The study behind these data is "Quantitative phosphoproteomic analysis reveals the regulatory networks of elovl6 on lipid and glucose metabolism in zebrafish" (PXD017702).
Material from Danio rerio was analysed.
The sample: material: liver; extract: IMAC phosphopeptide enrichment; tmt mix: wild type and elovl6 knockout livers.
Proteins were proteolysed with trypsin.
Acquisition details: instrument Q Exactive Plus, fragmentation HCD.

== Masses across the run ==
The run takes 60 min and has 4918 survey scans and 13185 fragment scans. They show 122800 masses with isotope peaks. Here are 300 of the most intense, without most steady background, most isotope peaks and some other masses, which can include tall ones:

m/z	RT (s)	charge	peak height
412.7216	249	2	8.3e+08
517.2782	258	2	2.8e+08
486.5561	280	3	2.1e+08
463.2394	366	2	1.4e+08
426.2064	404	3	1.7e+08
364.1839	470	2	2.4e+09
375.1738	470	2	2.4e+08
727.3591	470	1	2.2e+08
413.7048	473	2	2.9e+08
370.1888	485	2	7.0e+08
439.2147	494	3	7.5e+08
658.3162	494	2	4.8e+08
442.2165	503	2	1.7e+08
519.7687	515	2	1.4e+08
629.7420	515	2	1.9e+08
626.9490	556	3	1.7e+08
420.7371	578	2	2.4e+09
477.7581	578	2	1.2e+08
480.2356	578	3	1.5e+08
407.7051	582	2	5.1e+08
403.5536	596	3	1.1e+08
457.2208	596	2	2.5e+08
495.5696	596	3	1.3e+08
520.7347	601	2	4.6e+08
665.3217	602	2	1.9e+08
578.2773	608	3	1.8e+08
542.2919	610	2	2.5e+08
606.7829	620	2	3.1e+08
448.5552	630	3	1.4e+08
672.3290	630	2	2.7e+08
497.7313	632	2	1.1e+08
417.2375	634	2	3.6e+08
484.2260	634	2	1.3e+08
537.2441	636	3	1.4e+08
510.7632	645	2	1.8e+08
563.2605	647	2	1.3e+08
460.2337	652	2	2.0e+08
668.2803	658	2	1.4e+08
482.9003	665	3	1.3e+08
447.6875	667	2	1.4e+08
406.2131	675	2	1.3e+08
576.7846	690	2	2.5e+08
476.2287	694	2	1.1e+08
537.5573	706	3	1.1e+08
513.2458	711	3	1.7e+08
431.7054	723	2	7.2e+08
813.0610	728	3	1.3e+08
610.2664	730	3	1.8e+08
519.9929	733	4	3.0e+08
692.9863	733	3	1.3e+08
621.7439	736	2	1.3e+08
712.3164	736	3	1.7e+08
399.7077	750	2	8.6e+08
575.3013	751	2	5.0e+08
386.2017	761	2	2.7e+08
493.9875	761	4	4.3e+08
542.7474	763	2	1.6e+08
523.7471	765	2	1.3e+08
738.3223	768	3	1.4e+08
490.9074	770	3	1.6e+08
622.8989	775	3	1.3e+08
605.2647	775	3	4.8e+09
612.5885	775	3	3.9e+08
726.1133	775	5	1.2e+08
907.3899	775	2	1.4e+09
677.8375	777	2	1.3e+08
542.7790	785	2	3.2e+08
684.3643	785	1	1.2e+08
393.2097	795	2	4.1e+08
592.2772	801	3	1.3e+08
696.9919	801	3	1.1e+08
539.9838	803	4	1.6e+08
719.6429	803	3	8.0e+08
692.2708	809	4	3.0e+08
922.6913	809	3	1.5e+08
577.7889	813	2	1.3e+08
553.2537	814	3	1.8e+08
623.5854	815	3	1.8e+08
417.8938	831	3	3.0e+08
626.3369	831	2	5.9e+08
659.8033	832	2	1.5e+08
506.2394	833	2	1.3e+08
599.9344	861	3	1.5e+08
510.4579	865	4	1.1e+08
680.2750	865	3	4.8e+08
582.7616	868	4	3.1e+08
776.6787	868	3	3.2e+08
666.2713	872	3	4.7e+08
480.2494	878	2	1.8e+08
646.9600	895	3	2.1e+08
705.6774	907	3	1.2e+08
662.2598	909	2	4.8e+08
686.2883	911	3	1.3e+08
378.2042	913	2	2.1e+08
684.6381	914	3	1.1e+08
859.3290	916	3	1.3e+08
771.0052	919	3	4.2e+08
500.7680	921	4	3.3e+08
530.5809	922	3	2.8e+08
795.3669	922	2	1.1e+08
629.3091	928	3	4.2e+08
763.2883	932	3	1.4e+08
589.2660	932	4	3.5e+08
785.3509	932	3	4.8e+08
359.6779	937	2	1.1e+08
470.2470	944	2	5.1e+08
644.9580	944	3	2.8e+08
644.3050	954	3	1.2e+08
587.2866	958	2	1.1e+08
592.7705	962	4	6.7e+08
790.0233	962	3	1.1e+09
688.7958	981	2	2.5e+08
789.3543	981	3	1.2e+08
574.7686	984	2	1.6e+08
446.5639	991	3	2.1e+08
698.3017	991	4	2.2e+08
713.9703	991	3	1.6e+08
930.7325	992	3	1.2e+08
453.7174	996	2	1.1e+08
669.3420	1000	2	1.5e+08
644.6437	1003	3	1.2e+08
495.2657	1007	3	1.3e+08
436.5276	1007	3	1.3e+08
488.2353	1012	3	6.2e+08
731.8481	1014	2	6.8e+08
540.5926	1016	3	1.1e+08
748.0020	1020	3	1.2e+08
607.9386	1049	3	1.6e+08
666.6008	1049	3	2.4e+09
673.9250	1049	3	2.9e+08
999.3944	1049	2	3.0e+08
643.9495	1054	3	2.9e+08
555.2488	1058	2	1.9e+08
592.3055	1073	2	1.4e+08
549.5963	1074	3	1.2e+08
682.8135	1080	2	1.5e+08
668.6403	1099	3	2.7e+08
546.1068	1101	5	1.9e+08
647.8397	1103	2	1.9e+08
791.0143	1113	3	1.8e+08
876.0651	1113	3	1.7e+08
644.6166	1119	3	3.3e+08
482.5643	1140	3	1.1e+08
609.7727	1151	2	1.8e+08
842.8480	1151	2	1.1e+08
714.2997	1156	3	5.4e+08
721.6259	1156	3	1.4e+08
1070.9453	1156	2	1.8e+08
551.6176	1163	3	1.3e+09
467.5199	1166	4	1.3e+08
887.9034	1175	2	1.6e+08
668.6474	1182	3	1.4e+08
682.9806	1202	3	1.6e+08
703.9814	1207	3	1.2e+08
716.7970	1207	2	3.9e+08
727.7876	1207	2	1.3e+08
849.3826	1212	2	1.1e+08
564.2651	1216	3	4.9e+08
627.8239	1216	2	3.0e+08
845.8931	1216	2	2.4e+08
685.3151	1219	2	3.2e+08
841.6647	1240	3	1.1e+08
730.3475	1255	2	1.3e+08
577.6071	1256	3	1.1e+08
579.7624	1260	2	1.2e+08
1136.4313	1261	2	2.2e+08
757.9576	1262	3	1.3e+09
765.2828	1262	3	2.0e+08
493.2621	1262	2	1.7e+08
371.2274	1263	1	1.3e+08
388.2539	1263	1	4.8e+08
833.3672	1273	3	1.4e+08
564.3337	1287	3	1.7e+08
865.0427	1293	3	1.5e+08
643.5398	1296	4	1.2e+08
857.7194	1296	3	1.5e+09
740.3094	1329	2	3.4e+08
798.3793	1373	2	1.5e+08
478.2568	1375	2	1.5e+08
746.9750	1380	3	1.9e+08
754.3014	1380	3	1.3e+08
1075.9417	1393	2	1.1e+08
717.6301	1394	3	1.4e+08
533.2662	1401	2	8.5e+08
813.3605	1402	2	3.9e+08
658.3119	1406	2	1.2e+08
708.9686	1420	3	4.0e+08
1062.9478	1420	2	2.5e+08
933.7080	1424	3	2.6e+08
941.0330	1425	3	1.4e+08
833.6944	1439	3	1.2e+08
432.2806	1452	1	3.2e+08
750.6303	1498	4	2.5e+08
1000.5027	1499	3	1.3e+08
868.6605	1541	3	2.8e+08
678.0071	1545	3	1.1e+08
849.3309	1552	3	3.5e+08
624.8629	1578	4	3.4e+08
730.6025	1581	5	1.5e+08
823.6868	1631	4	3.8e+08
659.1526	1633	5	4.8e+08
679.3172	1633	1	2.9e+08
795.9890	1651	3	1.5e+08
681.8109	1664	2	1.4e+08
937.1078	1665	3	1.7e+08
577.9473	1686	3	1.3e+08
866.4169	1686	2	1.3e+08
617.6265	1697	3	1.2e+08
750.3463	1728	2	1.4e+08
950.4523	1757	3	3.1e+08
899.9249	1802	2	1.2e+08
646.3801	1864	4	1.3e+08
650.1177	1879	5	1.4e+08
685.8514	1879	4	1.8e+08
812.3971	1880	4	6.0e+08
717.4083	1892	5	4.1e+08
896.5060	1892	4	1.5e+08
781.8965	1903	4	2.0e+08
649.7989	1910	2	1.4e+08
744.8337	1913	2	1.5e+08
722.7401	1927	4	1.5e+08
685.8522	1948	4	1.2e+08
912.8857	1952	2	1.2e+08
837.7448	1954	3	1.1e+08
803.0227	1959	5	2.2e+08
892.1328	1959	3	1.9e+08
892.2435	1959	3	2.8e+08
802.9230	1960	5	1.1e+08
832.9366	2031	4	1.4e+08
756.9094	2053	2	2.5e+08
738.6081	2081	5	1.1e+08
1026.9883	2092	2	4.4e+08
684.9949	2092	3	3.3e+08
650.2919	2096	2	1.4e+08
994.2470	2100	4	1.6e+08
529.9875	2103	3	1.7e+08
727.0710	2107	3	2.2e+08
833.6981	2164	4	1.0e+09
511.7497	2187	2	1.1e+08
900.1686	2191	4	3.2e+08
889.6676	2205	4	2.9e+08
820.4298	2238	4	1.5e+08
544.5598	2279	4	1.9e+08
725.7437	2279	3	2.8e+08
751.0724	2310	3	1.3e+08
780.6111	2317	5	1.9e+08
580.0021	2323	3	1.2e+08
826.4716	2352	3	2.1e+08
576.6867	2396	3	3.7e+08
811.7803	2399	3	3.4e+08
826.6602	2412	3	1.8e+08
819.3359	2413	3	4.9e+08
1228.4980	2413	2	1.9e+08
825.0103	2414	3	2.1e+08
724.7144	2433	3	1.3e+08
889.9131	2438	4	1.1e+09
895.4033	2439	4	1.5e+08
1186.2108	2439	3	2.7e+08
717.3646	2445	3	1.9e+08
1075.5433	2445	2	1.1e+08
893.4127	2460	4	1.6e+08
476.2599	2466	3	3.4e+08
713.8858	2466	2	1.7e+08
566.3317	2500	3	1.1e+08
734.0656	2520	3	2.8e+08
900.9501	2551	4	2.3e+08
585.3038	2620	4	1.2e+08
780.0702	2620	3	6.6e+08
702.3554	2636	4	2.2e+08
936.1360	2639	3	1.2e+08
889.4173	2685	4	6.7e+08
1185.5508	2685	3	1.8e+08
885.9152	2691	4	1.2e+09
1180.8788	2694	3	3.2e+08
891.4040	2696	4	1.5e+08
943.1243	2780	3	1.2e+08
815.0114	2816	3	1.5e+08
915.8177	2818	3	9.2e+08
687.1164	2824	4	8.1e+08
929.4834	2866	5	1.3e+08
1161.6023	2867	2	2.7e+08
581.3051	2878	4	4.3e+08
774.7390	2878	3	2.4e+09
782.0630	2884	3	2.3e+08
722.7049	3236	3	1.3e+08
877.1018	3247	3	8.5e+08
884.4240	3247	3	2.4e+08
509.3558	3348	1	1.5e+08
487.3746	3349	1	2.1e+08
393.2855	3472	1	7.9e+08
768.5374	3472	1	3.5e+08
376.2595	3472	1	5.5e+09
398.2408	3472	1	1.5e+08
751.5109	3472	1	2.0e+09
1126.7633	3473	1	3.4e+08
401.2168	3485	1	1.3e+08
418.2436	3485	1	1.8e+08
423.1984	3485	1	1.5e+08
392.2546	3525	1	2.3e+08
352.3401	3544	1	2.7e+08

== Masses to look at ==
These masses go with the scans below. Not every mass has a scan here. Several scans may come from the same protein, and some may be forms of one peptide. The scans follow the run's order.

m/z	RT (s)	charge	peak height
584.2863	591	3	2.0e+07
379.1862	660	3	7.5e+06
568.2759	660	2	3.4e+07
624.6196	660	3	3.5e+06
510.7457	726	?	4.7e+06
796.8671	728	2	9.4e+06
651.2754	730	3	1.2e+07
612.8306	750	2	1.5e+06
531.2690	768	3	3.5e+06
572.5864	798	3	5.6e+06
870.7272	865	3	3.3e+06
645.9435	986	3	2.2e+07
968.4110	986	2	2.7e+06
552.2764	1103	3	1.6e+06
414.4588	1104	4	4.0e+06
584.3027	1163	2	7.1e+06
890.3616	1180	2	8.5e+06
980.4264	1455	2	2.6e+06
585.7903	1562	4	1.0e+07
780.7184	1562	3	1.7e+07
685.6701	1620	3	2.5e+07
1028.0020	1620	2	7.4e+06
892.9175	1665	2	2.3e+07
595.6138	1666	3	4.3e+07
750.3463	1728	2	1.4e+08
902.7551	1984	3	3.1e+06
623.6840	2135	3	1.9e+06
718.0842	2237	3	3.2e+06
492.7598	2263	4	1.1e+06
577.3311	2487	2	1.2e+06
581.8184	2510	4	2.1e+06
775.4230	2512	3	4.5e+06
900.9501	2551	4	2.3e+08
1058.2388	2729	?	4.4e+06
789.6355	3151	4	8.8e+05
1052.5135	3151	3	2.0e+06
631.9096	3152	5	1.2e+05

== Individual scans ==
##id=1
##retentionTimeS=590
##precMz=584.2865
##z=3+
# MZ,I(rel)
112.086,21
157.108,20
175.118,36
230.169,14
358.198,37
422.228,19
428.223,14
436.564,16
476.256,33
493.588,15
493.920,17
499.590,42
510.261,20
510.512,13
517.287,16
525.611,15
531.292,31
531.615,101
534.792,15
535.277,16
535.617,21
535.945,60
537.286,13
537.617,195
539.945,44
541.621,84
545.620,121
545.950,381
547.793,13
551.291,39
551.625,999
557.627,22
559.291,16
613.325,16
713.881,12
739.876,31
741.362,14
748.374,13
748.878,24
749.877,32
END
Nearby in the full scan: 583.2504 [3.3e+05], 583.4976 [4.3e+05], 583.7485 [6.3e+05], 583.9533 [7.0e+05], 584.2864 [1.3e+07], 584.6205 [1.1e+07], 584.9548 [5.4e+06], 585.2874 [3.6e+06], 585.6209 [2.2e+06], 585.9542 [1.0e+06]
Peptide call: [TMT6plex]-EAERQPERPSS[Phospho]R, probability 0.55; or [TMT6plex]-EAERQPERPS[Phospho]SR, probability 0.45
The site of the modification is ambiguous.
Annotation (top candidate): imm R-NH3 at 112.086, y1-H2O at 157.108, y1 at 175.118, tag ion at 230.169, b4++ at 358.198, b5++ at 422.228, y4-H3PO4 at 428.223, a3 at 531.292, b7++ at 535.277, y9-H3PO4++ at 547.793, parent-H3PO4+++ at 551.625, b3 at 559.291, b8++ at 613.325, b11-H3PO4++ at 739.876

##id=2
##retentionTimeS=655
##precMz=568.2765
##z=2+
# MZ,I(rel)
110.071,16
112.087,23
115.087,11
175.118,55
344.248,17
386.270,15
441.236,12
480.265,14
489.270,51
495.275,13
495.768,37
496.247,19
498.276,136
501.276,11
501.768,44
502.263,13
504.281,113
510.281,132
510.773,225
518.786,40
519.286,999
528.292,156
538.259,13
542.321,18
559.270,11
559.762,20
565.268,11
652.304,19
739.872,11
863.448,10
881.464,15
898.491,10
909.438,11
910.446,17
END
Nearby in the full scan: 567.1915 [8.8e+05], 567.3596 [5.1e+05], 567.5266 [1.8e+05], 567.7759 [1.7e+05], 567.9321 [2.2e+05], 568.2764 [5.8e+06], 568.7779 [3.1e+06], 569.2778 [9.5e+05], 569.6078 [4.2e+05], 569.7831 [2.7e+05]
Peptide call: [TMT6plex]-RSS[Phospho]FSSR, probability 0.70; or [TMT6plex]-RS[Phospho]SFSSR, probability 0.15; or [TMT6plex]-RSSFSS[Phospho]R, probability 0.05; or [TMT6plex]-RSSFS[Phospho]SR, probability 0.05
The site of the modification is ambiguous.
Annotation (top candidate): imm R-NH3 at 112.087, y1 at 175.118, b1 at 386.270, y4 at 496.247, parent-H3PO4++ at 519.286, b3-H3PO4 at 542.321, parent-H2O++ at 559.270, parent-NH3++ at 559.762, y5-H3PO4 at 565.268, y6-H3PO4 at 652.304, b6-H3PO4 at 863.448

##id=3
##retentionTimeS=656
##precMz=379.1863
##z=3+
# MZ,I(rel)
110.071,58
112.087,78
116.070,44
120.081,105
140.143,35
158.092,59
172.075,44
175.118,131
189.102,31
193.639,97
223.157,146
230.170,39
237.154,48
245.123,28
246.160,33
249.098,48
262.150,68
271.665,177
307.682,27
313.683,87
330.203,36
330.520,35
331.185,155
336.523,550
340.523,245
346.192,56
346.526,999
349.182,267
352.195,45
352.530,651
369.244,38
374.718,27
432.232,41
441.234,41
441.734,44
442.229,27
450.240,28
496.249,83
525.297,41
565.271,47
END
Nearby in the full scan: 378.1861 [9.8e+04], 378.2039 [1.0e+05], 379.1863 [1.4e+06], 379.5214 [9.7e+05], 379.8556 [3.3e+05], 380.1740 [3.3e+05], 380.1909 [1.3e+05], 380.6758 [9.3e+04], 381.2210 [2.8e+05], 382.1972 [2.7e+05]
Peptide call: [TMT6plex]-RSS[Phospho]FSSR, probability 0.95; or [TMT6plex]-RS[Phospho]SFSSR, probability 0.05
The site of the modification is ambiguous.
Annotation (top candidate): imm R-NH3 at 112.087, imm F at 120.081, y1-NH3 at 158.092, y1 at 175.118, b1++ at 193.639, tag ion at 230.170, b2++ at 237.154, y2-NH3 at 245.123, y2 at 262.150, b3-H3PO4++ at 271.665, parent-H3PO4+++ at 346.526, y3 at 349.182, b6-H3PO4++ at 432.232, y4 at 496.249, y5-H3PO4 at 565.271

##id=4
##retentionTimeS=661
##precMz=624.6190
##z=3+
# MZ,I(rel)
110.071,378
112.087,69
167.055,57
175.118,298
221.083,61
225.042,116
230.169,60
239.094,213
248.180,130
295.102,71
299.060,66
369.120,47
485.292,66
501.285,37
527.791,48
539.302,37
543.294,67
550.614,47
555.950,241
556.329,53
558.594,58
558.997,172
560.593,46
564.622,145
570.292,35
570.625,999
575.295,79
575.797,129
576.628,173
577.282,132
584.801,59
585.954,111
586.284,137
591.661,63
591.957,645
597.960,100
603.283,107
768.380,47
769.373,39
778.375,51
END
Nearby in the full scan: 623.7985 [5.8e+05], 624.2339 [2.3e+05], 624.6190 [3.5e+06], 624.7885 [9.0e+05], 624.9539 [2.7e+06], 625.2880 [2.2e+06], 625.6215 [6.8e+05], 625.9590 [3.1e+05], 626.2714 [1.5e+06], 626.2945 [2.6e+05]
Peptide call: [TMT6plex]-T[Phospho]TSQSSM[Oxidation]HMAPGRR, probability 0.25; or [TMT6plex]-TTS[Phospho]QSSM[Oxidation]HMAPGRR, probability 0.20; or [TMT6plex]-TT[Phospho]SQSSMHM[Oxidation]APGRR, probability 0.15; or [TMT6plex]-TT[Phospho]SQSSM[Oxidation]HMAPGRR, probability 0.15; or anything else, probability 0.25
The site of the modification is ambiguous.
Annotation (top candidate): imm H at 110.071, imm R-NH3 at 112.087, y1 at 175.118, tag ion at 230.169, y4 at 485.292, b3-H3PO4 at 501.285, y5-NH3 at 539.302, y5 at 556.329, parent-H3PO4+++ at 591.957, parent-CH4SO+++ at 603.283

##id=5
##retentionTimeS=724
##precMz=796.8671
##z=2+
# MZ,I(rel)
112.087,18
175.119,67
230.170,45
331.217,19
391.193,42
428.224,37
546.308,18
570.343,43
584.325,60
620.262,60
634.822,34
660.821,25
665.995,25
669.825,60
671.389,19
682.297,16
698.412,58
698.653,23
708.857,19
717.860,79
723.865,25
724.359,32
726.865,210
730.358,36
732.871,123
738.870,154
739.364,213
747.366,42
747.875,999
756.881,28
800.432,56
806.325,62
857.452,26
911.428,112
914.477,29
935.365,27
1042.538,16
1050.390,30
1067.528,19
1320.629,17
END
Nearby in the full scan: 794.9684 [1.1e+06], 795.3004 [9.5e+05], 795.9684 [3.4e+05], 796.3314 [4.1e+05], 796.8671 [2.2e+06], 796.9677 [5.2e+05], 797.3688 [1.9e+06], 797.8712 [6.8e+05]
Peptide call: [TMT6plex]-TSQYSDRPSS[Phospho]R, probability 0.60; or [TMT6plex]-TSQYSDRPS[Phospho]SR, probability 0.40
The site of the modification is ambiguous.
Annotation (top candidate): imm R-NH3 at 112.087, y1 at 175.119, tag ion at 230.170, b1 at 331.217, y4-H3PO4 at 428.224, b3 at 546.308, y5-H3PO4 at 584.325, b10-H3PO4++ at 660.821, y5 at 682.297, parent-H3PO4++ at 747.875, b6 at 911.428, b7 at 1067.528, b10-H3PO4 at 1320.629

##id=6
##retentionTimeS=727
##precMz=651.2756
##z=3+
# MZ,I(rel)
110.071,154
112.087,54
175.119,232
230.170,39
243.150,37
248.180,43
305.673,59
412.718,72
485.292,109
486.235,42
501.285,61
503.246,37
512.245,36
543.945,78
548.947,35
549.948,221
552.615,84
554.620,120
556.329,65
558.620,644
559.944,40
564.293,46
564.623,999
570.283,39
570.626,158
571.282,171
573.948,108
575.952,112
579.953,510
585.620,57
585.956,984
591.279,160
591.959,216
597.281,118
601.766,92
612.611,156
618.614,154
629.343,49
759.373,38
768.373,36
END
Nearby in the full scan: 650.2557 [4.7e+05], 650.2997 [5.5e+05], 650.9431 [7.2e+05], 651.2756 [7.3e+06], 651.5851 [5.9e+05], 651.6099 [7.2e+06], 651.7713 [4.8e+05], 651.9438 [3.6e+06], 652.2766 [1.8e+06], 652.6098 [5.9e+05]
Peptide call: [TMT6plex]-T[Phospho]TSQSS[Phospho]M[Oxidation]HMAPGRR, probability 0.20; or [TMT6plex]-TTS[Phospho]QSS[Phospho]M[Oxidation]HMAPGRR, probability 0.20; or [TMT6plex]-T[Phospho]TSQS[Phospho]SM[Oxidation]HMAPGRR, probability 0.20; or [TMT6plex]-TTS[Phospho]QS[Phospho]SM[Oxidation]HMAPGRR, probability 0.10; or anything else, probability 0.30
The site of the modification is ambiguous.
Annotation (top candidate): imm H at 110.071, imm R-NH3 at 112.087, y1 at 175.119, tag ion at 230.170, y4++ at 243.150, y7++ at 412.718, y4 at 485.292, y8++ at 486.235, b3-H3PO4 at 501.285, y5 at 556.329, parent-H3PO4+++ at 618.614, b4-H3PO4 at 629.343

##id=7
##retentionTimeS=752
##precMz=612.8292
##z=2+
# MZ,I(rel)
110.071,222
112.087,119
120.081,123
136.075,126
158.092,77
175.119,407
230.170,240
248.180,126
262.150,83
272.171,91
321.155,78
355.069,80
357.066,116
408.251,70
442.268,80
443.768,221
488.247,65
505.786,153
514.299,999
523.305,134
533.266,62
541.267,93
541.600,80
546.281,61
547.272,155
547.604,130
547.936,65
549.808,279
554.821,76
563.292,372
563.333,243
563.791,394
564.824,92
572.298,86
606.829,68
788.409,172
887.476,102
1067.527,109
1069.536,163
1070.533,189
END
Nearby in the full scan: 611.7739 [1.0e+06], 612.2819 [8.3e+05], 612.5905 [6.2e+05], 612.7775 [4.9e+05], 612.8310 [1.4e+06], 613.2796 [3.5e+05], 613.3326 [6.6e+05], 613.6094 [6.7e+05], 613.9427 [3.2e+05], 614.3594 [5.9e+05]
Peptide call: [TMT6plex]-SQQSQVYR, probability 0.90
Annotation: imm R-NH3 at 112.087, imm Y at 136.075, y1-NH3 at 158.092, y1 at 175.119, tag ion at 230.170, y2-NH3 at 321.155, b5 at 788.409, b6 at 887.476

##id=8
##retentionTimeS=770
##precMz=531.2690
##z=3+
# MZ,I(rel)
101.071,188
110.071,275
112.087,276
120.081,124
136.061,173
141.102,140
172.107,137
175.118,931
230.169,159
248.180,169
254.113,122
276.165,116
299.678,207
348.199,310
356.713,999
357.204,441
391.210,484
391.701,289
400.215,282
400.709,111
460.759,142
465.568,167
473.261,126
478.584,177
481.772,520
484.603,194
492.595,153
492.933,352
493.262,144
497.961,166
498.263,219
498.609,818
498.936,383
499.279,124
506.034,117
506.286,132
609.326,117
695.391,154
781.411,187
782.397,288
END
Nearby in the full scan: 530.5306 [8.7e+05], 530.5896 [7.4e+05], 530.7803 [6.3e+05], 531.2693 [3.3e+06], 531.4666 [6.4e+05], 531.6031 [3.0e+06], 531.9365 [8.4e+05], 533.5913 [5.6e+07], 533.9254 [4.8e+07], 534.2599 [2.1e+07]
Peptide call: [TMT6plex]-TMSENS[Phospho]K[TMT6plex]TR, probability 0.20; or [TMT6plex]-TMS[Phospho]ENSK[TMT6plex]TR, probability 0.05; or [TMT6plex]-T[Phospho]MSENSK[TMT6plex]TR, probability 0.05; or anything else, probability 0.70
The site of the modification is ambiguous.
Annotation (top candidate): imm R-NH3 at 112.087, y1 at 175.118, tag ion at 230.169, y2 at 276.165, y4++ at 400.709, y6-H3PO4++ at 473.261, parent-H3PO4+++ at 498.609, y4-H2O at 782.397

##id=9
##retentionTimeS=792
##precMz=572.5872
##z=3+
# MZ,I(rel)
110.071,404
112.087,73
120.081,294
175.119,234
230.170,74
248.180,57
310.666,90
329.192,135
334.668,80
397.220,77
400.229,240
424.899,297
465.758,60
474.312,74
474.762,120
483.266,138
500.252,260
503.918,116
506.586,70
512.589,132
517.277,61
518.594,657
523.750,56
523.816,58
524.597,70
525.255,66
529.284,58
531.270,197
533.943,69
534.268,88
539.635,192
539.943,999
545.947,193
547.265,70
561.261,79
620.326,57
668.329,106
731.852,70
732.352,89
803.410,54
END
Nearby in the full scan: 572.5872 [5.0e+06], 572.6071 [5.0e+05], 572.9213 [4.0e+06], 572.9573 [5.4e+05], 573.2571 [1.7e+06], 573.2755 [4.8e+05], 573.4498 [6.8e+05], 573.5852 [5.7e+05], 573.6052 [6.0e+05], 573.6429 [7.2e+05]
Peptide call: [TMT6plex]-TTS[Phospho]QSSM[Oxidation]HMAPGR, probability 0.25; or [TMT6plex]-T[Phospho]TSQSSM[Oxidation]HMAPGR, probability 0.20; or [TMT6plex]-TTSQS[Phospho]SM[Oxidation]HMAPGR, probability 0.20; or [TMT6plex]-TT[Phospho]SQSSM[Oxidation]HMAPGR, probability 0.20; or anything else, probability 0.15
The site of the modification is ambiguous.
Annotation (top candidate): imm H at 110.071, imm R-NH3 at 112.087, y1 at 175.119, tag ion at 230.170, y3 at 329.192, y6++ at 334.668, y4 at 400.229, y5 at 531.270, y6 at 668.329, b6-H3PO4 at 803.410

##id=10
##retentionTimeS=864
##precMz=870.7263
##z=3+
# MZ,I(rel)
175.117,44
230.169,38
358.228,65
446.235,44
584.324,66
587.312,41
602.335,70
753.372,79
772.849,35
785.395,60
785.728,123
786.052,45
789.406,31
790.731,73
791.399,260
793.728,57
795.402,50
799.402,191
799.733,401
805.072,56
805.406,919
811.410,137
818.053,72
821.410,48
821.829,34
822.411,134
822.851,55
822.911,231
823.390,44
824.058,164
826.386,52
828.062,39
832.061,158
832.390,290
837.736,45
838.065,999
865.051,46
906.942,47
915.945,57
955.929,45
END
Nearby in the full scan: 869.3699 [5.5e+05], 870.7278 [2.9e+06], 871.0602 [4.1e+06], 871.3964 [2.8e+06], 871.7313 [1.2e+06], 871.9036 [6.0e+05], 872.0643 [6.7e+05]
Peptide call: [TMT6plex]-QPERPSS[Phospho]RTSQYS[Phospho]DRPSSR, probability 0.10; or [TMT6plex]-QPERPS[Phospho]SRTSQYS[Phospho]DRPSSR, probability 0.10; or [TMT6plex]-QPERPSSRTS[Phospho]QYS[Phospho]DRPSSR, probability 0.10; or [TMT6plex]-QPERPS[Phospho]S[Phospho]RTSQYSDRPSSR, probability 0.10; or anything else, probability 0.60
The site of the modification is ambiguous.
Annotation (top candidate): y1 at 175.117, tag ion at 230.169, b1 at 358.228, y4 at 446.235, b3 at 584.324, y5 at 602.335, parent-H3PO4+++ at 838.065, parent-NH3+++ at 865.051, b14-H3PO4++ at 955.929

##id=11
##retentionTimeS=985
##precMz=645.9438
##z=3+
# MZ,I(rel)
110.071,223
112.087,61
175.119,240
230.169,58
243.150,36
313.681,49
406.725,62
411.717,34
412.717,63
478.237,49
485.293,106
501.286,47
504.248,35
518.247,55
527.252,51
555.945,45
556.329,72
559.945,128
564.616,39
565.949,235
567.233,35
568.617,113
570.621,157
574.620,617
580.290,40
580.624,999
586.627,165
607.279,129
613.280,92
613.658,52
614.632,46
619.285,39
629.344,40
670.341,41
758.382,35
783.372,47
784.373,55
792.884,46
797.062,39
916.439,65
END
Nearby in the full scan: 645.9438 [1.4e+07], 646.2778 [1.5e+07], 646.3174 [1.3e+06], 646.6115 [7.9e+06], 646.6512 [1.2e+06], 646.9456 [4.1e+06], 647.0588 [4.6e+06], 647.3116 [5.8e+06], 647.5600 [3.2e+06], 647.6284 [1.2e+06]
Peptide call: [TMT6plex]-TTS[Phospho]QSS[Phospho]MHMAPGRR, probability 0.20; or [TMT6plex]-T[Phospho]TSQSS[Phospho]MHMAPGRR, probability 0.20; or [TMT6plex]-T[Phospho]TSQS[Phospho]SMHMAPGRR, probability 0.15; or [TMT6plex]-TTS[Phospho]QS[Phospho]SMHMAPGRR, probability 0.15; or anything else, probability 0.30
The site of the modification is ambiguous.
Annotation (top candidate): imm H at 110.071, imm R-NH3 at 112.087, y1 at 175.119, tag ion at 230.169, y4++ at 243.150, y7++ at 412.717, y8++ at 478.237, y4 at 485.293, b3-H3PO4 at 501.286, y5 at 556.329, parent-H3PO4+++ at 613.280, b4-H3PO4 at 629.344, y6-NH3 at 670.341

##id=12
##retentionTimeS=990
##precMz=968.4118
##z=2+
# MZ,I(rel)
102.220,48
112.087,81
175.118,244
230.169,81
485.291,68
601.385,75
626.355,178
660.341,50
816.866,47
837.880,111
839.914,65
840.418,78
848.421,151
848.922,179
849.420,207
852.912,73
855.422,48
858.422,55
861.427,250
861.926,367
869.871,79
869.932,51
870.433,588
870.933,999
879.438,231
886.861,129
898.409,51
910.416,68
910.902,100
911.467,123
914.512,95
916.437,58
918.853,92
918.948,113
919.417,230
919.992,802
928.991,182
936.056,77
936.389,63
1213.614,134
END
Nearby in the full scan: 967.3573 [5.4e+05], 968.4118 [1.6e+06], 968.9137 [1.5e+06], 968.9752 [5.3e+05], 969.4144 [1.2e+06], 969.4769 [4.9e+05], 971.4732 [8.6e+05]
Peptide call: [TMT6plex]-T[Phospho]TSQSS[Phospho]MHMAPGRR, probability 0.10; or [TMT6plex]-T[Phospho]TSQS[Phospho]SMHMAPGRR, probability 0.10; or [TMT6plex]-TTS[Phospho]QSS[Phospho]MHMAPGRR, probability 0.05; or [TMT6plex]-T[Phospho]TS[Phospho]QSSMHMAPGRR, probability 0.05; or anything else, probability 0.70
The site of the modification is ambiguous.
Annotation (top candidate): imm R-NH3 at 112.087, y1 at 175.118, tag ion at 230.169, y4 at 485.291, parent-H3PO4++ at 919.417

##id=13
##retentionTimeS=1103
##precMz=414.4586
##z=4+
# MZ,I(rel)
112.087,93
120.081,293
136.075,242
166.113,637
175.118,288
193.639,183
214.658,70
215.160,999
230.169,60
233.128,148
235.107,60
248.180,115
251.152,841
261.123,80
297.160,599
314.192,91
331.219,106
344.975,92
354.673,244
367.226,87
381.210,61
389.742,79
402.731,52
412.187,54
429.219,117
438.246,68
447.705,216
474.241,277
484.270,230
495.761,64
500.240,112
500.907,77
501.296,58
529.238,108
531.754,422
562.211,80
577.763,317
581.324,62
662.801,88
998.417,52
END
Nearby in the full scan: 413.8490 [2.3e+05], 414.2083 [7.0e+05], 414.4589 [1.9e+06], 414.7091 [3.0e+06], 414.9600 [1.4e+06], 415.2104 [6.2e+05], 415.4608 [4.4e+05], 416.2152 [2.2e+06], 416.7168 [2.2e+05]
Peptide call: [TMT6plex]-RDPYADDFDRR, probability 0.99
Annotation: imm R-NH3 at 112.087, imm F at 120.081, imm Y at 136.075, y2++ at 166.113, y1 at 175.118, b1++ at 193.639, tag ion at 230.169, internal-PY-CO at 233.128, internal-YA at 235.107, b2++ at 251.152, internal-PY at 261.123, y4++ at 297.160, y2-NH3 at 314.192, y2 at 331.219, y5++ at 354.673, b4++ at 381.210, y6++ at 412.187, y3-NH3 at 429.219, y7++ at 447.705, b6++ at 474.241, b2-NH3 at 484.270, b2 at 501.296, y8++ at 529.238, b7++ at 531.754, internal-PYADD at 562.211, y9++ at 577.763, b3-NH3 at 581.324, b9++ at 662.801

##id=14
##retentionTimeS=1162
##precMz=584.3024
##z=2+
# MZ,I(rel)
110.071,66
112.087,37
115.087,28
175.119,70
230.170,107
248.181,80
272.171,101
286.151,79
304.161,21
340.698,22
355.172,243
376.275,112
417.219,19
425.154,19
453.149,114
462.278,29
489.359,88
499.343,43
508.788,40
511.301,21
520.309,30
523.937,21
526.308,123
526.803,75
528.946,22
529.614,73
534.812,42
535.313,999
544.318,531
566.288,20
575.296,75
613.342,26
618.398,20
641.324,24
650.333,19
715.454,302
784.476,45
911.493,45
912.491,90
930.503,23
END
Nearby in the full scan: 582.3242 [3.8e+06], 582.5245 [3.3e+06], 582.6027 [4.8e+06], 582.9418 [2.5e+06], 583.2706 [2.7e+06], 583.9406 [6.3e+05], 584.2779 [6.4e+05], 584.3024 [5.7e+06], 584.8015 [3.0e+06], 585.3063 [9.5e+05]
Peptide call: [Acetyl]-SRS[Phospho]PELK[TMT6plex], probability 0.98
Annotation: imm R-NH3 at 112.087, tag ion at 230.170, b2 at 286.151, b3-H3PO4 at 355.172, y1 at 376.275, a3 at 425.154, b3 at 453.149, y2 at 489.359, parent-H3PO4++ at 535.313, parent-H2O++ at 575.296, y3 at 618.398, y4 at 715.454, y5-H3PO4 at 784.476

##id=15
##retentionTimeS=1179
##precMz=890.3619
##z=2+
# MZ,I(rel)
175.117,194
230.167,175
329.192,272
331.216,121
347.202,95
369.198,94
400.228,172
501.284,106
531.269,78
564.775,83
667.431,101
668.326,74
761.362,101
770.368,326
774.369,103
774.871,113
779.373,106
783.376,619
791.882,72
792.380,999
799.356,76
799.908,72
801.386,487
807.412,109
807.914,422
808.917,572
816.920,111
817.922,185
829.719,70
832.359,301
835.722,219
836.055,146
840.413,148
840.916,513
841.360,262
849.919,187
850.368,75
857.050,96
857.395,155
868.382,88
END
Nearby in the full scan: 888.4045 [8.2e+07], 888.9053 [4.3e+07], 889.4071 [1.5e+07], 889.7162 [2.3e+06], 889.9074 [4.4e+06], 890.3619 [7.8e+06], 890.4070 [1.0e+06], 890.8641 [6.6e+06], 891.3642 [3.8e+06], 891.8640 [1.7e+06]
Peptide call: [TMT6plex]-TTS[Phospho]QSS[Phospho]MHMAPGR, probability 0.40; or [TMT6plex]-TT[Phospho]SQSS[Phospho]MHMAPGR, probability 0.25; or [TMT6plex]-TTSQS[Phospho]S[Phospho]MHMAPGR, probability 0.10; or [TMT6plex]-TTS[Phospho]QS[Phospho]SMHMAPGR, probability 0.10
The site of the modification is ambiguous.
Annotation (top candidate): y1 at 175.117, tag ion at 230.167, y3 at 329.192, b1 at 331.216, y4 at 400.228, b3-H3PO4 at 501.284, y5 at 531.269, y6 at 668.326, parent-H3PO4++ at 841.360, y8-H3PO4 at 868.382

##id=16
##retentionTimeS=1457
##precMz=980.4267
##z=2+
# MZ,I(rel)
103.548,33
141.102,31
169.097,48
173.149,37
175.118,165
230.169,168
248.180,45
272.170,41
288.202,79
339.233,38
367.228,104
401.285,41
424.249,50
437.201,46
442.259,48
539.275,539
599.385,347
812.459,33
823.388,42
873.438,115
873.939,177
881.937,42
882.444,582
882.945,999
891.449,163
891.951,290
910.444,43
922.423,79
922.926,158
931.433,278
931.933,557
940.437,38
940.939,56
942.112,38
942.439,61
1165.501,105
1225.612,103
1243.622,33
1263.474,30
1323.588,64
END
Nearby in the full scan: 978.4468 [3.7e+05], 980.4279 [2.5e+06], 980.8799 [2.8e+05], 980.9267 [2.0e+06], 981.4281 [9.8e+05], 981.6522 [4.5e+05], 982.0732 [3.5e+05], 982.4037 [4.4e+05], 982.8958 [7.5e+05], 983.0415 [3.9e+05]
Peptide call: [TMT6plex]-HGN[Deamidated]GT[Phospho]GSES[Phospho]GSPTLLR, probability 0.90
Annotation: y1 at 175.118, tag ion at 230.169, y2 at 288.202, a1 at 339.233, b1 at 367.228, y3 at 401.285, b2 at 424.249, b3 at 539.275, y5 at 599.385, y8-H3PO4 at 812.459, b7-H3PO4 at 823.388, y8 at 910.444, parent-H3PO4++ at 931.433, parent-H3PO4++ 13C at 931.933, b11-H3PO4 at 1263.474, y13-H3PO4 at 1323.588

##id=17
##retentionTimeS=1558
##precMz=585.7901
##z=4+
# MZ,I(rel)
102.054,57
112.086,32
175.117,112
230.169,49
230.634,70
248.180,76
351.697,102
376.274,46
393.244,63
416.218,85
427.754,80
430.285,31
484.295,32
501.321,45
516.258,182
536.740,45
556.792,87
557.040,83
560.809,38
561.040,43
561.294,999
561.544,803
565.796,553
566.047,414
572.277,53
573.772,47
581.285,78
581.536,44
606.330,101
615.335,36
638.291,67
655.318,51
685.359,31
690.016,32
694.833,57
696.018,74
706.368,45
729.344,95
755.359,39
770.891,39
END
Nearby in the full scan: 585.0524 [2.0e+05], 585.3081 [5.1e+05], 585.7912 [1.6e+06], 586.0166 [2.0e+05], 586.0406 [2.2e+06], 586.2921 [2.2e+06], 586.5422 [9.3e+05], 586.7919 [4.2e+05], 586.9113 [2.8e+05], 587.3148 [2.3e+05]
Peptide call: [TMT6plex]-VTAQRS[Phospho]IEDAEEIERER, probability 0.99
Annotation: imm E at 102.054, imm R-NH3 at 112.086, y1 at 175.117, tag ion at 230.169, y3++ at 230.634, y5++ at 351.697, b5++ at 393.244, y6++ at 416.218, b6-H3PO4++ at 427.754, b2 at 430.285, b7-H3PO4++ at 484.295, b3 at 501.321, y8++ at 516.258, parent-H3PO4++++ at 561.294, parent-H3PO4++++ 13C at 561.544, y4-NH3 at 572.277, y9++ at 573.772, parent-H2O++++ at 581.285, parent-NH3++++ at 581.536, b9-H3PO4++ at 606.330, y10++ at 638.291, b9++ at 655.318, y5-NH3 at 685.359, y11++ at 694.833, b11-H3PO4++ at 706.368, y12-H3PO4++ at 729.344, b11++ at 755.359, b12-H3PO4++ at 770.891

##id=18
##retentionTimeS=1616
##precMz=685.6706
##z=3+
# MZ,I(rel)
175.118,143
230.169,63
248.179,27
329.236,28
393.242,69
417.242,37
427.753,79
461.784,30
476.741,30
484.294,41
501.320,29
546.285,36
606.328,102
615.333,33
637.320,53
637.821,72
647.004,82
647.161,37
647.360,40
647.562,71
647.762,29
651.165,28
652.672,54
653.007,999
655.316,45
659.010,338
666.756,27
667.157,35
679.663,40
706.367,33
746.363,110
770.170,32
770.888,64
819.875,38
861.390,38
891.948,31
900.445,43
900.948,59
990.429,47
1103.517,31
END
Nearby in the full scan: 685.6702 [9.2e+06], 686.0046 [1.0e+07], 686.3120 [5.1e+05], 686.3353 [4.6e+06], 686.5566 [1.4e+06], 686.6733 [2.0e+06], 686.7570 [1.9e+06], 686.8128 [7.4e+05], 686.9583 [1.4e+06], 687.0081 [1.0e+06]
Compared with scan 17, this peptide measures about 285.14 Da lighter. Recurring here: that scan's b3, b5++, b9++ and y1.
Peptide call: [TMT6plex]-VTAQRS[Phospho]IEDAEEIER, probability 0.99
Annotation: y1 at 175.118, tag ion at 230.169, b1 at 329.236, b5++ at 393.242, y3 at 417.242, b6-H3PO4++ at 427.753, b6++ at 476.741, b7-H3PO4++ at 484.294, b3 at 501.320, y4 at 546.285, b9-H3PO4++ at 606.328, parent-H3PO4+++ at 653.007, b9++ at 655.316, parent-H2O+++ at 679.663, b11-H3PO4++ at 706.367, y6 at 746.363, b12-H3PO4++ at 770.888, b12++ at 819.875, y7 at 861.390, b14-H3PO4++ at 891.948, y8 at 990.429, y9 at 1103.517

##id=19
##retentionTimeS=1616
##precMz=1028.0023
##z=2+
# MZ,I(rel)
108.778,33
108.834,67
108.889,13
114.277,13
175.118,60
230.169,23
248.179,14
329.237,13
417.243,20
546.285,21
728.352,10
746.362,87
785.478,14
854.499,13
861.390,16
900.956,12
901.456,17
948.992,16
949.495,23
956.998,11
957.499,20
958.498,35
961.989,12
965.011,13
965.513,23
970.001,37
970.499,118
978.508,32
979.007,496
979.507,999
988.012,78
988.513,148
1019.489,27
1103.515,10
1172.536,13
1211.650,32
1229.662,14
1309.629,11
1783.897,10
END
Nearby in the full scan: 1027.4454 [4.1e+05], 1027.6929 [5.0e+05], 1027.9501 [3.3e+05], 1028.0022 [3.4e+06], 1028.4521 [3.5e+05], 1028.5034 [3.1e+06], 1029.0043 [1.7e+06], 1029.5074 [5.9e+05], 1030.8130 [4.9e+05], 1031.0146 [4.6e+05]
Same neutral mass as scan 18, in a different charge state and at about the same time. The peaks in common include that scan's b1, y1, y3, y4, y6, y7 and y9.
Peptide call: [TMT6plex]-VTAQRS[Phospho]IEDAEEIER, probability 0.99
Annotation: y1 at 175.118, tag ion at 230.169, b1 at 329.237, y3 at 417.243, y4 at 546.285, y6-H2O at 728.352, y6 at 746.362, b5 at 785.478, b6-H3PO4 at 854.499, y7 at 861.390, parent-H3PO4++ at 979.007, parent-H3PO4++ 13C at 979.507, parent-NH3++ at 1019.489, y9 at 1103.515, y10-H3PO4 at 1172.536, b9-H3PO4 at 1211.650, b9 at 1309.629

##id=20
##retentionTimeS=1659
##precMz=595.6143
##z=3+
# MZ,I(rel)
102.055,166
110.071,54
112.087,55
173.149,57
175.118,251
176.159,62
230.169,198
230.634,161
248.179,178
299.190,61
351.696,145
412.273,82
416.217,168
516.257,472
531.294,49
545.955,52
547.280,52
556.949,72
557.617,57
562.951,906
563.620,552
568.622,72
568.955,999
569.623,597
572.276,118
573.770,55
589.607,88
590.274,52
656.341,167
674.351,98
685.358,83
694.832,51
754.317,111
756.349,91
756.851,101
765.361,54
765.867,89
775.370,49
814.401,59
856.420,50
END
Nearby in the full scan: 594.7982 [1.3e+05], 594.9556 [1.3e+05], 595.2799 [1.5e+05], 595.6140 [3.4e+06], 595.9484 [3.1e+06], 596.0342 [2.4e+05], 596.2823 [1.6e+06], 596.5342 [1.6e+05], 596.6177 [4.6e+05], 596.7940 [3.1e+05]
Compared with scan 17, this peptide measures about 555.31 Da lighter. Shared peaks include that scan's y1, y3++, y5++, y6++, y8++, y9++ and y11++.
Peptide call: [TMT6plex]-S[Phospho]IEDAEEIERER, probability 0.70; or [TMT6plex]-S[Phospho]LEDAEEIERER, probability 0.30
The I/L forms fit the peaks equally well.
Annotation (top candidate): imm E at 102.055, imm R-NH3 at 112.087, y1 at 175.118, tag ion at 230.169, y3++ at 230.634, y5++ at 351.696, b2-H3PO4 at 412.273, y6++ at 416.217, y8++ at 516.257, parent-H3PO4+++ at 562.951, y4-NH3 at 572.276, y9++ at 573.770, parent-H2O+++ at 589.607, b4-H3PO4 at 656.341, y5-NH3 at 685.358, y11++ at 694.832, b4 at 754.317, y6-NH3 at 814.401, b6-H3PO4 at 856.420

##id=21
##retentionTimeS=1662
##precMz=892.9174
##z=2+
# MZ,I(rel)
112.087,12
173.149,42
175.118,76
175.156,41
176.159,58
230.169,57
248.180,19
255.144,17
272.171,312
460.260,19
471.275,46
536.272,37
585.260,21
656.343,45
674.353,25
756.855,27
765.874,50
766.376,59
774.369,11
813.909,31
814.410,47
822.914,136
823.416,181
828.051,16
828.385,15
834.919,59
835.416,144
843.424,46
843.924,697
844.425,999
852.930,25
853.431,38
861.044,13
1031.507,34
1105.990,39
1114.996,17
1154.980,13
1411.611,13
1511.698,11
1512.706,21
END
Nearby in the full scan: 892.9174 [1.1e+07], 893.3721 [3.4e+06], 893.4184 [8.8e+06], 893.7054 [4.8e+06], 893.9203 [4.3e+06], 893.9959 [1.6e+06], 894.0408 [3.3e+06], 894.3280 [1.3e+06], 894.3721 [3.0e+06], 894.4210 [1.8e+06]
Peptide call: [TMT6plex]-S[Phospho]IEDAEEIERER, probability 0.65; or [TMT6plex]-S[Phospho]LEDAEEIERER, probability 0.25
The I/L forms fit the peaks equally well.
Annotation (top candidate): imm R-NH3 at 112.087, y1 at 175.118, tag ion at 230.169, y3 at 460.260, b4-H3PO4 at 656.343, y6-NH3 at 814.410, parent-H3PO4++ at 843.924, parent-H3PO4++ 13C at 844.425, y8 at 1031.507

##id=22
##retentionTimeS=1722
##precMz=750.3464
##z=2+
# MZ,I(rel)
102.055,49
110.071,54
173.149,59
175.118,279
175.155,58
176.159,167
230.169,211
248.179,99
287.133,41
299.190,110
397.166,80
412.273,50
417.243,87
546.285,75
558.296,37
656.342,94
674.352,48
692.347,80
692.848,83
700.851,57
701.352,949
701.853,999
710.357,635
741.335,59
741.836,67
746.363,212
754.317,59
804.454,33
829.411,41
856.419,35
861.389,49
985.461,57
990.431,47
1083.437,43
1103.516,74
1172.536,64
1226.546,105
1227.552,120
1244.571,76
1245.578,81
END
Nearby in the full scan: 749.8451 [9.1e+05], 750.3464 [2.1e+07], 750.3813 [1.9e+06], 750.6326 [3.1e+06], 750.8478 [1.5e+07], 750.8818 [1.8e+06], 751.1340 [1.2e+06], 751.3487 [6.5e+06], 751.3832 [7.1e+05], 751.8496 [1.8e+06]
Relative to scan 18, the neutral mass is about 555.31 Da lighter. Shared peaks include scan 18's y1, y3, y4, y6, y7, y8 and y9.
Peptide call: [TMT6plex]-S[Phospho]IEDAEEIER, probability 0.70; or [TMT6plex]-S[Phospho]LEDAEEIER, probability 0.30
The I/L forms fit the peaks equally well.
Annotation (top candidate): imm E at 102.055, y1 at 175.118, tag ion at 230.169, y2-NH3 at 287.133, b1 at 397.166, b2-H3PO4 at 412.273, y3 at 417.243, y4 at 546.285, b4-H3PO4 at 656.342, parent-H3PO4++ at 701.352, parent-H3PO4++ 13C at 701.853, parent-H2O++ at 741.335, parent-H2O++ 13C at 741.836, y6 at 746.363, b4 at 754.317, b6-H3PO4 at 856.419, y7 at 861.389, b7-H3PO4 at 985.461, y8 at 990.431, b7 at 1083.437, y9 at 1103.516

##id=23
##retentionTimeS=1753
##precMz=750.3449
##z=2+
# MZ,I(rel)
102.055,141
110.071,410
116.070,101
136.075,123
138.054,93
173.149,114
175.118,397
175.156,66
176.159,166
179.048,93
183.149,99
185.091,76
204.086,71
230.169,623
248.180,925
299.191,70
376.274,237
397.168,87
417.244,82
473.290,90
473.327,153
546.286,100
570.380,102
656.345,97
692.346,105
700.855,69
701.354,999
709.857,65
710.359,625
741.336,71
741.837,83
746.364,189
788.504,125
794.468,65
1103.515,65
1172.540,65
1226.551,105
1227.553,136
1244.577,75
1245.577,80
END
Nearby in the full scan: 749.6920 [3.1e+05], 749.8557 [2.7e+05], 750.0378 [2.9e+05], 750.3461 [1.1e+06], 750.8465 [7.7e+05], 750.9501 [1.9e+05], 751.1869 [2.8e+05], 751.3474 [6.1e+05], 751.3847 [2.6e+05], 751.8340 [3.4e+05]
Against scan 18, the neutral mass is about 555.31 Da lighter. Shared peaks include scan 18's y1, y3, y4, y6 and y9.
Peptide call: [TMT6plex]-S[Phospho]IEDAEEIER, probability 0.70; or [TMT6plex]-S[Phospho]LEDAEEIER, probability 0.30
The I/L forms fit the peaks equally well.
Annotation (top candidate): imm E at 102.055, y1 at 175.118, tag ion at 230.169, b1 at 397.168, y3 at 417.244, y4 at 546.286, b4-H3PO4 at 656.345, parent-H3PO4++ at 701.354, parent-H2O++ at 741.336, parent-H2O++ 13C at 741.837, y6 at 746.364, y9 at 1103.515

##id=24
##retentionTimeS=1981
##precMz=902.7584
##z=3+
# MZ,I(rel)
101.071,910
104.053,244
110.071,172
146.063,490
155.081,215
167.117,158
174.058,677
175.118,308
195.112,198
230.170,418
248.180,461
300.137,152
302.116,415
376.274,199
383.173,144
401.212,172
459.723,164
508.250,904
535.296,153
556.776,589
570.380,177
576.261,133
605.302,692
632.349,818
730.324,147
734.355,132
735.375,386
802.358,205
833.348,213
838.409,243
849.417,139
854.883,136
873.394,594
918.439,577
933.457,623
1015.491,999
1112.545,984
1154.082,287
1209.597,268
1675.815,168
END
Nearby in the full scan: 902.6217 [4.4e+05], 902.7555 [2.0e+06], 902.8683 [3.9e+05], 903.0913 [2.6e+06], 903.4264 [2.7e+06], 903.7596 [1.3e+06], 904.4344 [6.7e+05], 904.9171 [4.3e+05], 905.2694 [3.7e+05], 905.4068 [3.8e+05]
Peptide call: [Acetyl]-MQPPPRTT[Phospho]PPGASGPPPPSGGPNSFR, probability 0.70; or [Acetyl]-MQPPPRT[Phospho]TPPGASGPPPPSGGPNSFR, probability 0.20
The site of the modification is ambiguous.
Annotation (top candidate): imm Q at 101.071, imm M at 104.053, a1 at 146.063, internal-PG at 155.081, internal-PP-CO at 167.117, b1 at 174.058, y1 at 175.118, internal-PP at 195.112, b2 at 302.116, y9++ at 459.723, y10++ at 508.250, y11++ at 556.776, y12++ at 605.302, internal-PPPRTT[Phospho] at 730.324, y7 at 734.355, y18++ at 838.409, y9 at 918.439, b8-H3PO4 at 933.457, y10 at 1015.491, y11 at 1112.545, y24-H3PO4++ at 1154.082, y12 at 1209.597, y18 at 1675.815

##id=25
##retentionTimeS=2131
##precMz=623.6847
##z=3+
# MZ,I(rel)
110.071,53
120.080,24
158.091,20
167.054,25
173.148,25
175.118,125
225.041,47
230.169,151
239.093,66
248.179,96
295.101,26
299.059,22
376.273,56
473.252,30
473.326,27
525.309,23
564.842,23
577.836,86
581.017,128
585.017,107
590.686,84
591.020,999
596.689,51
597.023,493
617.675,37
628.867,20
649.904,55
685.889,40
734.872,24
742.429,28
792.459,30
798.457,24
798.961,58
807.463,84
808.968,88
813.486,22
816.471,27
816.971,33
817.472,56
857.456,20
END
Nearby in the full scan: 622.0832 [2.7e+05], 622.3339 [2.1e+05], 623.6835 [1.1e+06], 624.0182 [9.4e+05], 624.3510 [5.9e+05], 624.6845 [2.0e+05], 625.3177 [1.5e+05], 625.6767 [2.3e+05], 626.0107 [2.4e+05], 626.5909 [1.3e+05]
Peptide call: [TMT6plex]-SSS[Phospho]K[TMT6plex]QGLQNLLR, probability 0.45; or [TMT6plex]-S[Phospho]SSK[TMT6plex]QGLQNLLR, probability 0.30; or [TMT6plex]-SS[Phospho]SK[TMT6plex]QGLQNLLR, probability 0.25
The site of the modification is ambiguous.
Annotation (top candidate): y1-NH3 at 158.091, y1 at 175.118, tag ion at 230.169, b3-H3PO4 at 473.252, b7-H3PO4++ at 564.842, parent-H3PO4+++ at 591.020, parent-H2O+++ at 617.675, b8-H3PO4++ at 628.867, y9++ at 649.904, b9-H3PO4++ at 685.889, b9++ at 734.872, b10-H3PO4++ at 742.429, b11-H3PO4++ at 798.961, y7 at 813.486

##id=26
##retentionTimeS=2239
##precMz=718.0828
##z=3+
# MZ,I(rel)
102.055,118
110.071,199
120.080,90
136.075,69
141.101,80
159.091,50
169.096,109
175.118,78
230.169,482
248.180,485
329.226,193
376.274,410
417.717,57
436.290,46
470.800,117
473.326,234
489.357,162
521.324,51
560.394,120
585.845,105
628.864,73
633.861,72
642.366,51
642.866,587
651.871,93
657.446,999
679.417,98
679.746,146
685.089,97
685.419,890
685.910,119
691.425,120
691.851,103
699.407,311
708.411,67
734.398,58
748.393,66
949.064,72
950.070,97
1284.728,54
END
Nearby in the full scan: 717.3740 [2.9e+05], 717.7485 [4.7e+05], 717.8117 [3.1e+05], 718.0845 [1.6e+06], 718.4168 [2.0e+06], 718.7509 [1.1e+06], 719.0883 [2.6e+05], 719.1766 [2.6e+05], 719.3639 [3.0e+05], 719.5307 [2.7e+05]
Peptide call: [TMT6plex]-NK[TMT6plex]LGS[Phospho]TENIPALK[TMT6plex], probability 0.95
Annotation: imm E at 102.055, internal-PA-CO at 141.101, internal-PA at 169.096, tag ion at 230.169, y4++ at 329.226, y1 at 376.274, b4++ at 436.290, b5-H3PO4++ at 470.800, y2 at 489.357, b6-H3PO4++ at 521.324, y3 at 560.394, b7-H3PO4++ at 585.845, b8-H3PO4++ at 642.866, y4 at 657.446, parent-H3PO4+++ at 685.419, b8++ at 691.851, b9-H3PO4++ at 699.407, b9++ at 748.393, b8-H3PO4 at 1284.728

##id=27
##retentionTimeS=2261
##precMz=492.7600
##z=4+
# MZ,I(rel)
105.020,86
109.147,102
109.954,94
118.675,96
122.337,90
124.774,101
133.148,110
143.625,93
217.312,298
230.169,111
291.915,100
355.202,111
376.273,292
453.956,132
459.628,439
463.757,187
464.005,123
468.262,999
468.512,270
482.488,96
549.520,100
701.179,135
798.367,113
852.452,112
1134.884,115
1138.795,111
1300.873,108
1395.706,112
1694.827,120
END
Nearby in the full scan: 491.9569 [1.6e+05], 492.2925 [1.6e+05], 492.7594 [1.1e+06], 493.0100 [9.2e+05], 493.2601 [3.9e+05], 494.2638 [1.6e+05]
Peptide call: no reliable match

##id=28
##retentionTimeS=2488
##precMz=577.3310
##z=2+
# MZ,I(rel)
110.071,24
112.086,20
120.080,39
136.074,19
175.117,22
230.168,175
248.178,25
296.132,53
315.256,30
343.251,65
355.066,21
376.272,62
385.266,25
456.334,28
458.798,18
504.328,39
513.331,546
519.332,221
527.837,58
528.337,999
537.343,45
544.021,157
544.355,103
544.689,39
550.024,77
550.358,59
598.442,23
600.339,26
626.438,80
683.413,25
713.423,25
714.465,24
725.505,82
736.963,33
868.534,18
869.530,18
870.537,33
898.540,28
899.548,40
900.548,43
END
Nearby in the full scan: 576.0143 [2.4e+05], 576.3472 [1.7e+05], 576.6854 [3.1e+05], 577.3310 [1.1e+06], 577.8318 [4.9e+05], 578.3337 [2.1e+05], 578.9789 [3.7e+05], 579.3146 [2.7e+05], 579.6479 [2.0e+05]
Peptide call: [TMT6plex]-LLGIVS[Phospho]SR, probability 0.50; or [TMT6plex]-LLGIVSS[Phospho]R, probability 0.50
The site of the modification is ambiguous.
Annotation (top candidate): imm R-NH3 at 112.086, y1 at 175.117, tag ion at 230.168, a1 at 315.256, b1 at 343.251, b2 at 456.334, parent-H3PO4++ at 528.337, a4 at 598.442, y6-H3PO4 at 600.339, b4 at 626.438, y7-H3PO4 at 713.423, b5 at 725.505

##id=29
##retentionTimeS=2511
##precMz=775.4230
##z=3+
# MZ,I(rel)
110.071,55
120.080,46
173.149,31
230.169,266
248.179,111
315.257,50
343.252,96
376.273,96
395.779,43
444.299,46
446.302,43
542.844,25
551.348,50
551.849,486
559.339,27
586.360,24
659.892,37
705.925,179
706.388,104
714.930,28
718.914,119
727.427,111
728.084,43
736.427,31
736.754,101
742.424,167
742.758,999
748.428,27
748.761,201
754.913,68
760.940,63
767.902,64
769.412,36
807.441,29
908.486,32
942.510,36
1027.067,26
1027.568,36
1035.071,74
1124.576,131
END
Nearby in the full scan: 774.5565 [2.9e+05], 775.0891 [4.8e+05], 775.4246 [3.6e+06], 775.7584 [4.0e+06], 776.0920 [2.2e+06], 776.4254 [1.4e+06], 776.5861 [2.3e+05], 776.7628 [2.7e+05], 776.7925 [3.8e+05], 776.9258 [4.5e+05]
Peptide call: [TMT6plex]-LTFDTTFS[Phospho]PNTGK[TMT6plex]K[TMT6plex], probability 0.99
Annotation: imm F at 120.080, tag ion at 230.169, a1 at 315.257, b1 at 343.252, y1 at 376.273, y3++ at 395.779, b2 at 444.299, y4++ at 446.302, y6-H2O++ at 542.844, y6++ at 551.849, y7-H3PO4++ at 586.360, y8-H3PO4++ at 659.892, b4 at 706.388, internal-PNTGK[TMT6plex] at 727.427, parent-H3PO4+++ at 742.758, y10-H3PO4++ at 760.940, parent-H2O+++ at 769.412, b5 at 807.441, b6 at 908.486, y13-H3PO4++ at 942.510, b8-H3PO4 at 1124.576

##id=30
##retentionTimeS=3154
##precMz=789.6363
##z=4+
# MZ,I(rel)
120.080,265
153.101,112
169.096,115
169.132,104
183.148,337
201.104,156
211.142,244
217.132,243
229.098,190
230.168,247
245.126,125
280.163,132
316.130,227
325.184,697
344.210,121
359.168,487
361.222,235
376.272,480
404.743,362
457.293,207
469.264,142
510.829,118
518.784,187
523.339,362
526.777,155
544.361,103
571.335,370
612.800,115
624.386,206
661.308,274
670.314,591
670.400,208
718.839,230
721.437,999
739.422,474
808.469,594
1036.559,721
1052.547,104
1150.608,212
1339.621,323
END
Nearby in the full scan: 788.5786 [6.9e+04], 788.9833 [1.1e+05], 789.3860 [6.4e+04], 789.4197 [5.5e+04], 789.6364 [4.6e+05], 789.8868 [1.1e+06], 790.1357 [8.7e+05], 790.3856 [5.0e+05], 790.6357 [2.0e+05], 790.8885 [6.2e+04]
Peptide call: [TMT6plex]-NINVS[Phospho]PTDGDDPFNPLNPMSPTFK[TMT6plex], probability 0.98
Annotation: imm F at 120.080, internal-PL-CO at 183.148, internal-PM-CO at 201.104, internal-PL at 211.142, internal-PF-CO at 217.132, internal-PM at 229.098, tag ion at 230.168, internal-PF at 245.126, internal-PMS at 316.130, internal-NPL at 325.184, b1 at 344.210, internal-PFN at 359.168, y4++ at 361.222, y1 at 376.272, y5++ at 404.743, b2 at 457.293, y7++ at 518.784, y2 at 523.339, b3 at 571.335, y3 at 624.386, b4 at 670.400, y4 at 721.437, b5-H3PO4 at 739.422, y5 at 808.469, y7 at 1036.559, b8-H3PO4 at 1052.547, y8 at 1150.608, b11-H3PO4 at 1339.621

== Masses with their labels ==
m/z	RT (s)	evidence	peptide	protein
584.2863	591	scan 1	[TMT6plex]-EAERQPERPSS[Phospho]R (site uncertain)	sec16a
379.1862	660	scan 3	[TMT6plex]-RSS[Phospho]FSSR (site uncertain)	sec16a
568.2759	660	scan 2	[TMT6plex]-RSS[Phospho]FSSR (site uncertain)	sec16a
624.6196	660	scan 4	[TMT6plex]-T[Phospho]TSQSSM[Oxidation]HMAPGRR (only a guess)	sec16a, if the peptide is right
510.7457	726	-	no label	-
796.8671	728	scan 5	[TMT6plex]-TSQYSDRPSS[Phospho]R (site uncertain)	sec16a
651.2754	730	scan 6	[TMT6plex]-T[Phospho]TSQSS[Phospho]M[Oxidation]HMAPGRR (only a guess)	sec16a, if the peptide is right
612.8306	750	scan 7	[TMT6plex]-SQQSQVYR	sec16a
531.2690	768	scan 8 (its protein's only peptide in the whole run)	[TMT6plex]-TMSENS[Phospho]K[TMT6plex]TR (only a guess)	Uncharacterized protein isoform X1 (A0AC58GBN1), if the peptide is right (rests on one peptide)
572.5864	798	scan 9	[TMT6plex]-TTS[Phospho]QSSM[Oxidation]HMAPGR (only a guess)	sec16a, if the peptide is right
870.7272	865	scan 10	[TMT6plex]-QPERPSS[Phospho]RTSQYS[Phospho]DRPSSR (only a guess)	sec16a, if the peptide is right
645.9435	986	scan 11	[TMT6plex]-TTS[Phospho]QSS[Phospho]MHMAPGRR (only a guess)	sec16a, if the peptide is right
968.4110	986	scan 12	[TMT6plex]-T[Phospho]TSQSS[Phospho]MHMAPGRR (only a guess)	sec16a, if the peptide is right
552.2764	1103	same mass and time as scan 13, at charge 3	[TMT6plex]-RDPYADDFDRR	sec16a
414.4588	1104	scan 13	[TMT6plex]-RDPYADDFDRR	sec16a
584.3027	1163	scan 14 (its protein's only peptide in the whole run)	[Acetyl]-SRS[Phospho]PELK[TMT6plex]	cnot4a (rests on one peptide)
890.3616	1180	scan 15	[TMT6plex]-TTS[Phospho]QSS[Phospho]MHMAPGR (site uncertain)	sec16a
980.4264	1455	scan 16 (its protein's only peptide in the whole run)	[TMT6plex]-HGN[Deamidated]GT[Phospho]GSES[Phospho]GSPTLLR	pkp4 (rests on one peptide)
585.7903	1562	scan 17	[TMT6plex]-VTAQRS[Phospho]IEDAEEIERER	lsp1a
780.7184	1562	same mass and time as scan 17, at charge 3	[TMT6plex]-VTAQRS[Phospho]IEDAEEIERER	lsp1a
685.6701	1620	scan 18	[TMT6plex]-VTAQRS[Phospho]IEDAEEIER	lsp1a
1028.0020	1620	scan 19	[TMT6plex]-VTAQRS[Phospho]IEDAEEIER	lsp1a
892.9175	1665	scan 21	[TMT6plex]-S[Phospho]IEDAEEIERER (I or L uncertain)	lsp1a
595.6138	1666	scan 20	[TMT6plex]-S[Phospho]IEDAEEIERER (I or L uncertain)	lsp1a
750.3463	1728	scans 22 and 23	[TMT6plex]-S[Phospho]IEDAEEIER (I or L uncertain)	lsp1a
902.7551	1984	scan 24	[Acetyl]-MQPPPRTT[Phospho]PPGASGPPPPSGGPNSFR (site uncertain)	sec16a
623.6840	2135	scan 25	[TMT6plex]-SSS[Phospho]K[TMT6plex]QGLQNLLR (site uncertain)	lsp1a
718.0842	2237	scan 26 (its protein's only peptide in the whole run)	[TMT6plex]-NK[TMT6plex]LGS[Phospho]TENIPALK[TMT6plex]	tmcc1b (rests on one peptide)
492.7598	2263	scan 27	no label	-
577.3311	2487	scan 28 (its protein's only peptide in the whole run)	[TMT6plex]-LLGIVS[Phospho]SR (site uncertain)	decr2 (rests on one peptide)
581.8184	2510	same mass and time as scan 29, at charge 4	[TMT6plex]-LTFDTTFS[Phospho]PNTGK[TMT6plex]K[TMT6plex]	vdac2
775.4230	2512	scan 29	[TMT6plex]-LTFDTTFS[Phospho]PNTGK[TMT6plex]K[TMT6plex]	vdac2
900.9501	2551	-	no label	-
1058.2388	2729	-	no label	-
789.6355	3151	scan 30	[TMT6plex]-NINVS[Phospho]PTDGDDPFNPLNPMSPTFK[TMT6plex]	lsp1a
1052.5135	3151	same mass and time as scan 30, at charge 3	[TMT6plex]-NINVS[Phospho]PTDGDDPFNPLNPMSPTFK[TMT6plex]	lsp1a
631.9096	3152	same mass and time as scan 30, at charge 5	[TMT6plex]-NINVS[Phospho]PTDGDDPFNPLNPMSPTFK[TMT6plex]	lsp1a

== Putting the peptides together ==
- Scans 1, 2, 3, 5, 7, 13, 15 and 24: 7 peptides of Protein transport protein sec16 (sec16a, A0A8M3B225). These scans cover residues 1-26, 1006-1028, 1132-1142, 1160-1174 and 1870-1882 of its 2183 residues. Scans 4, 6, 9, 10, 11 and 12 may belong here too.
- Scans 17, 18, 19, 20, 21, 22, 23, 25 and 30: 6 peptides of Uncharacterized protein lsp1a isoform X1 (lsp1a, A0A8M1RN68). These scans cover residues 9-37 and 348-371 of its 568 residues.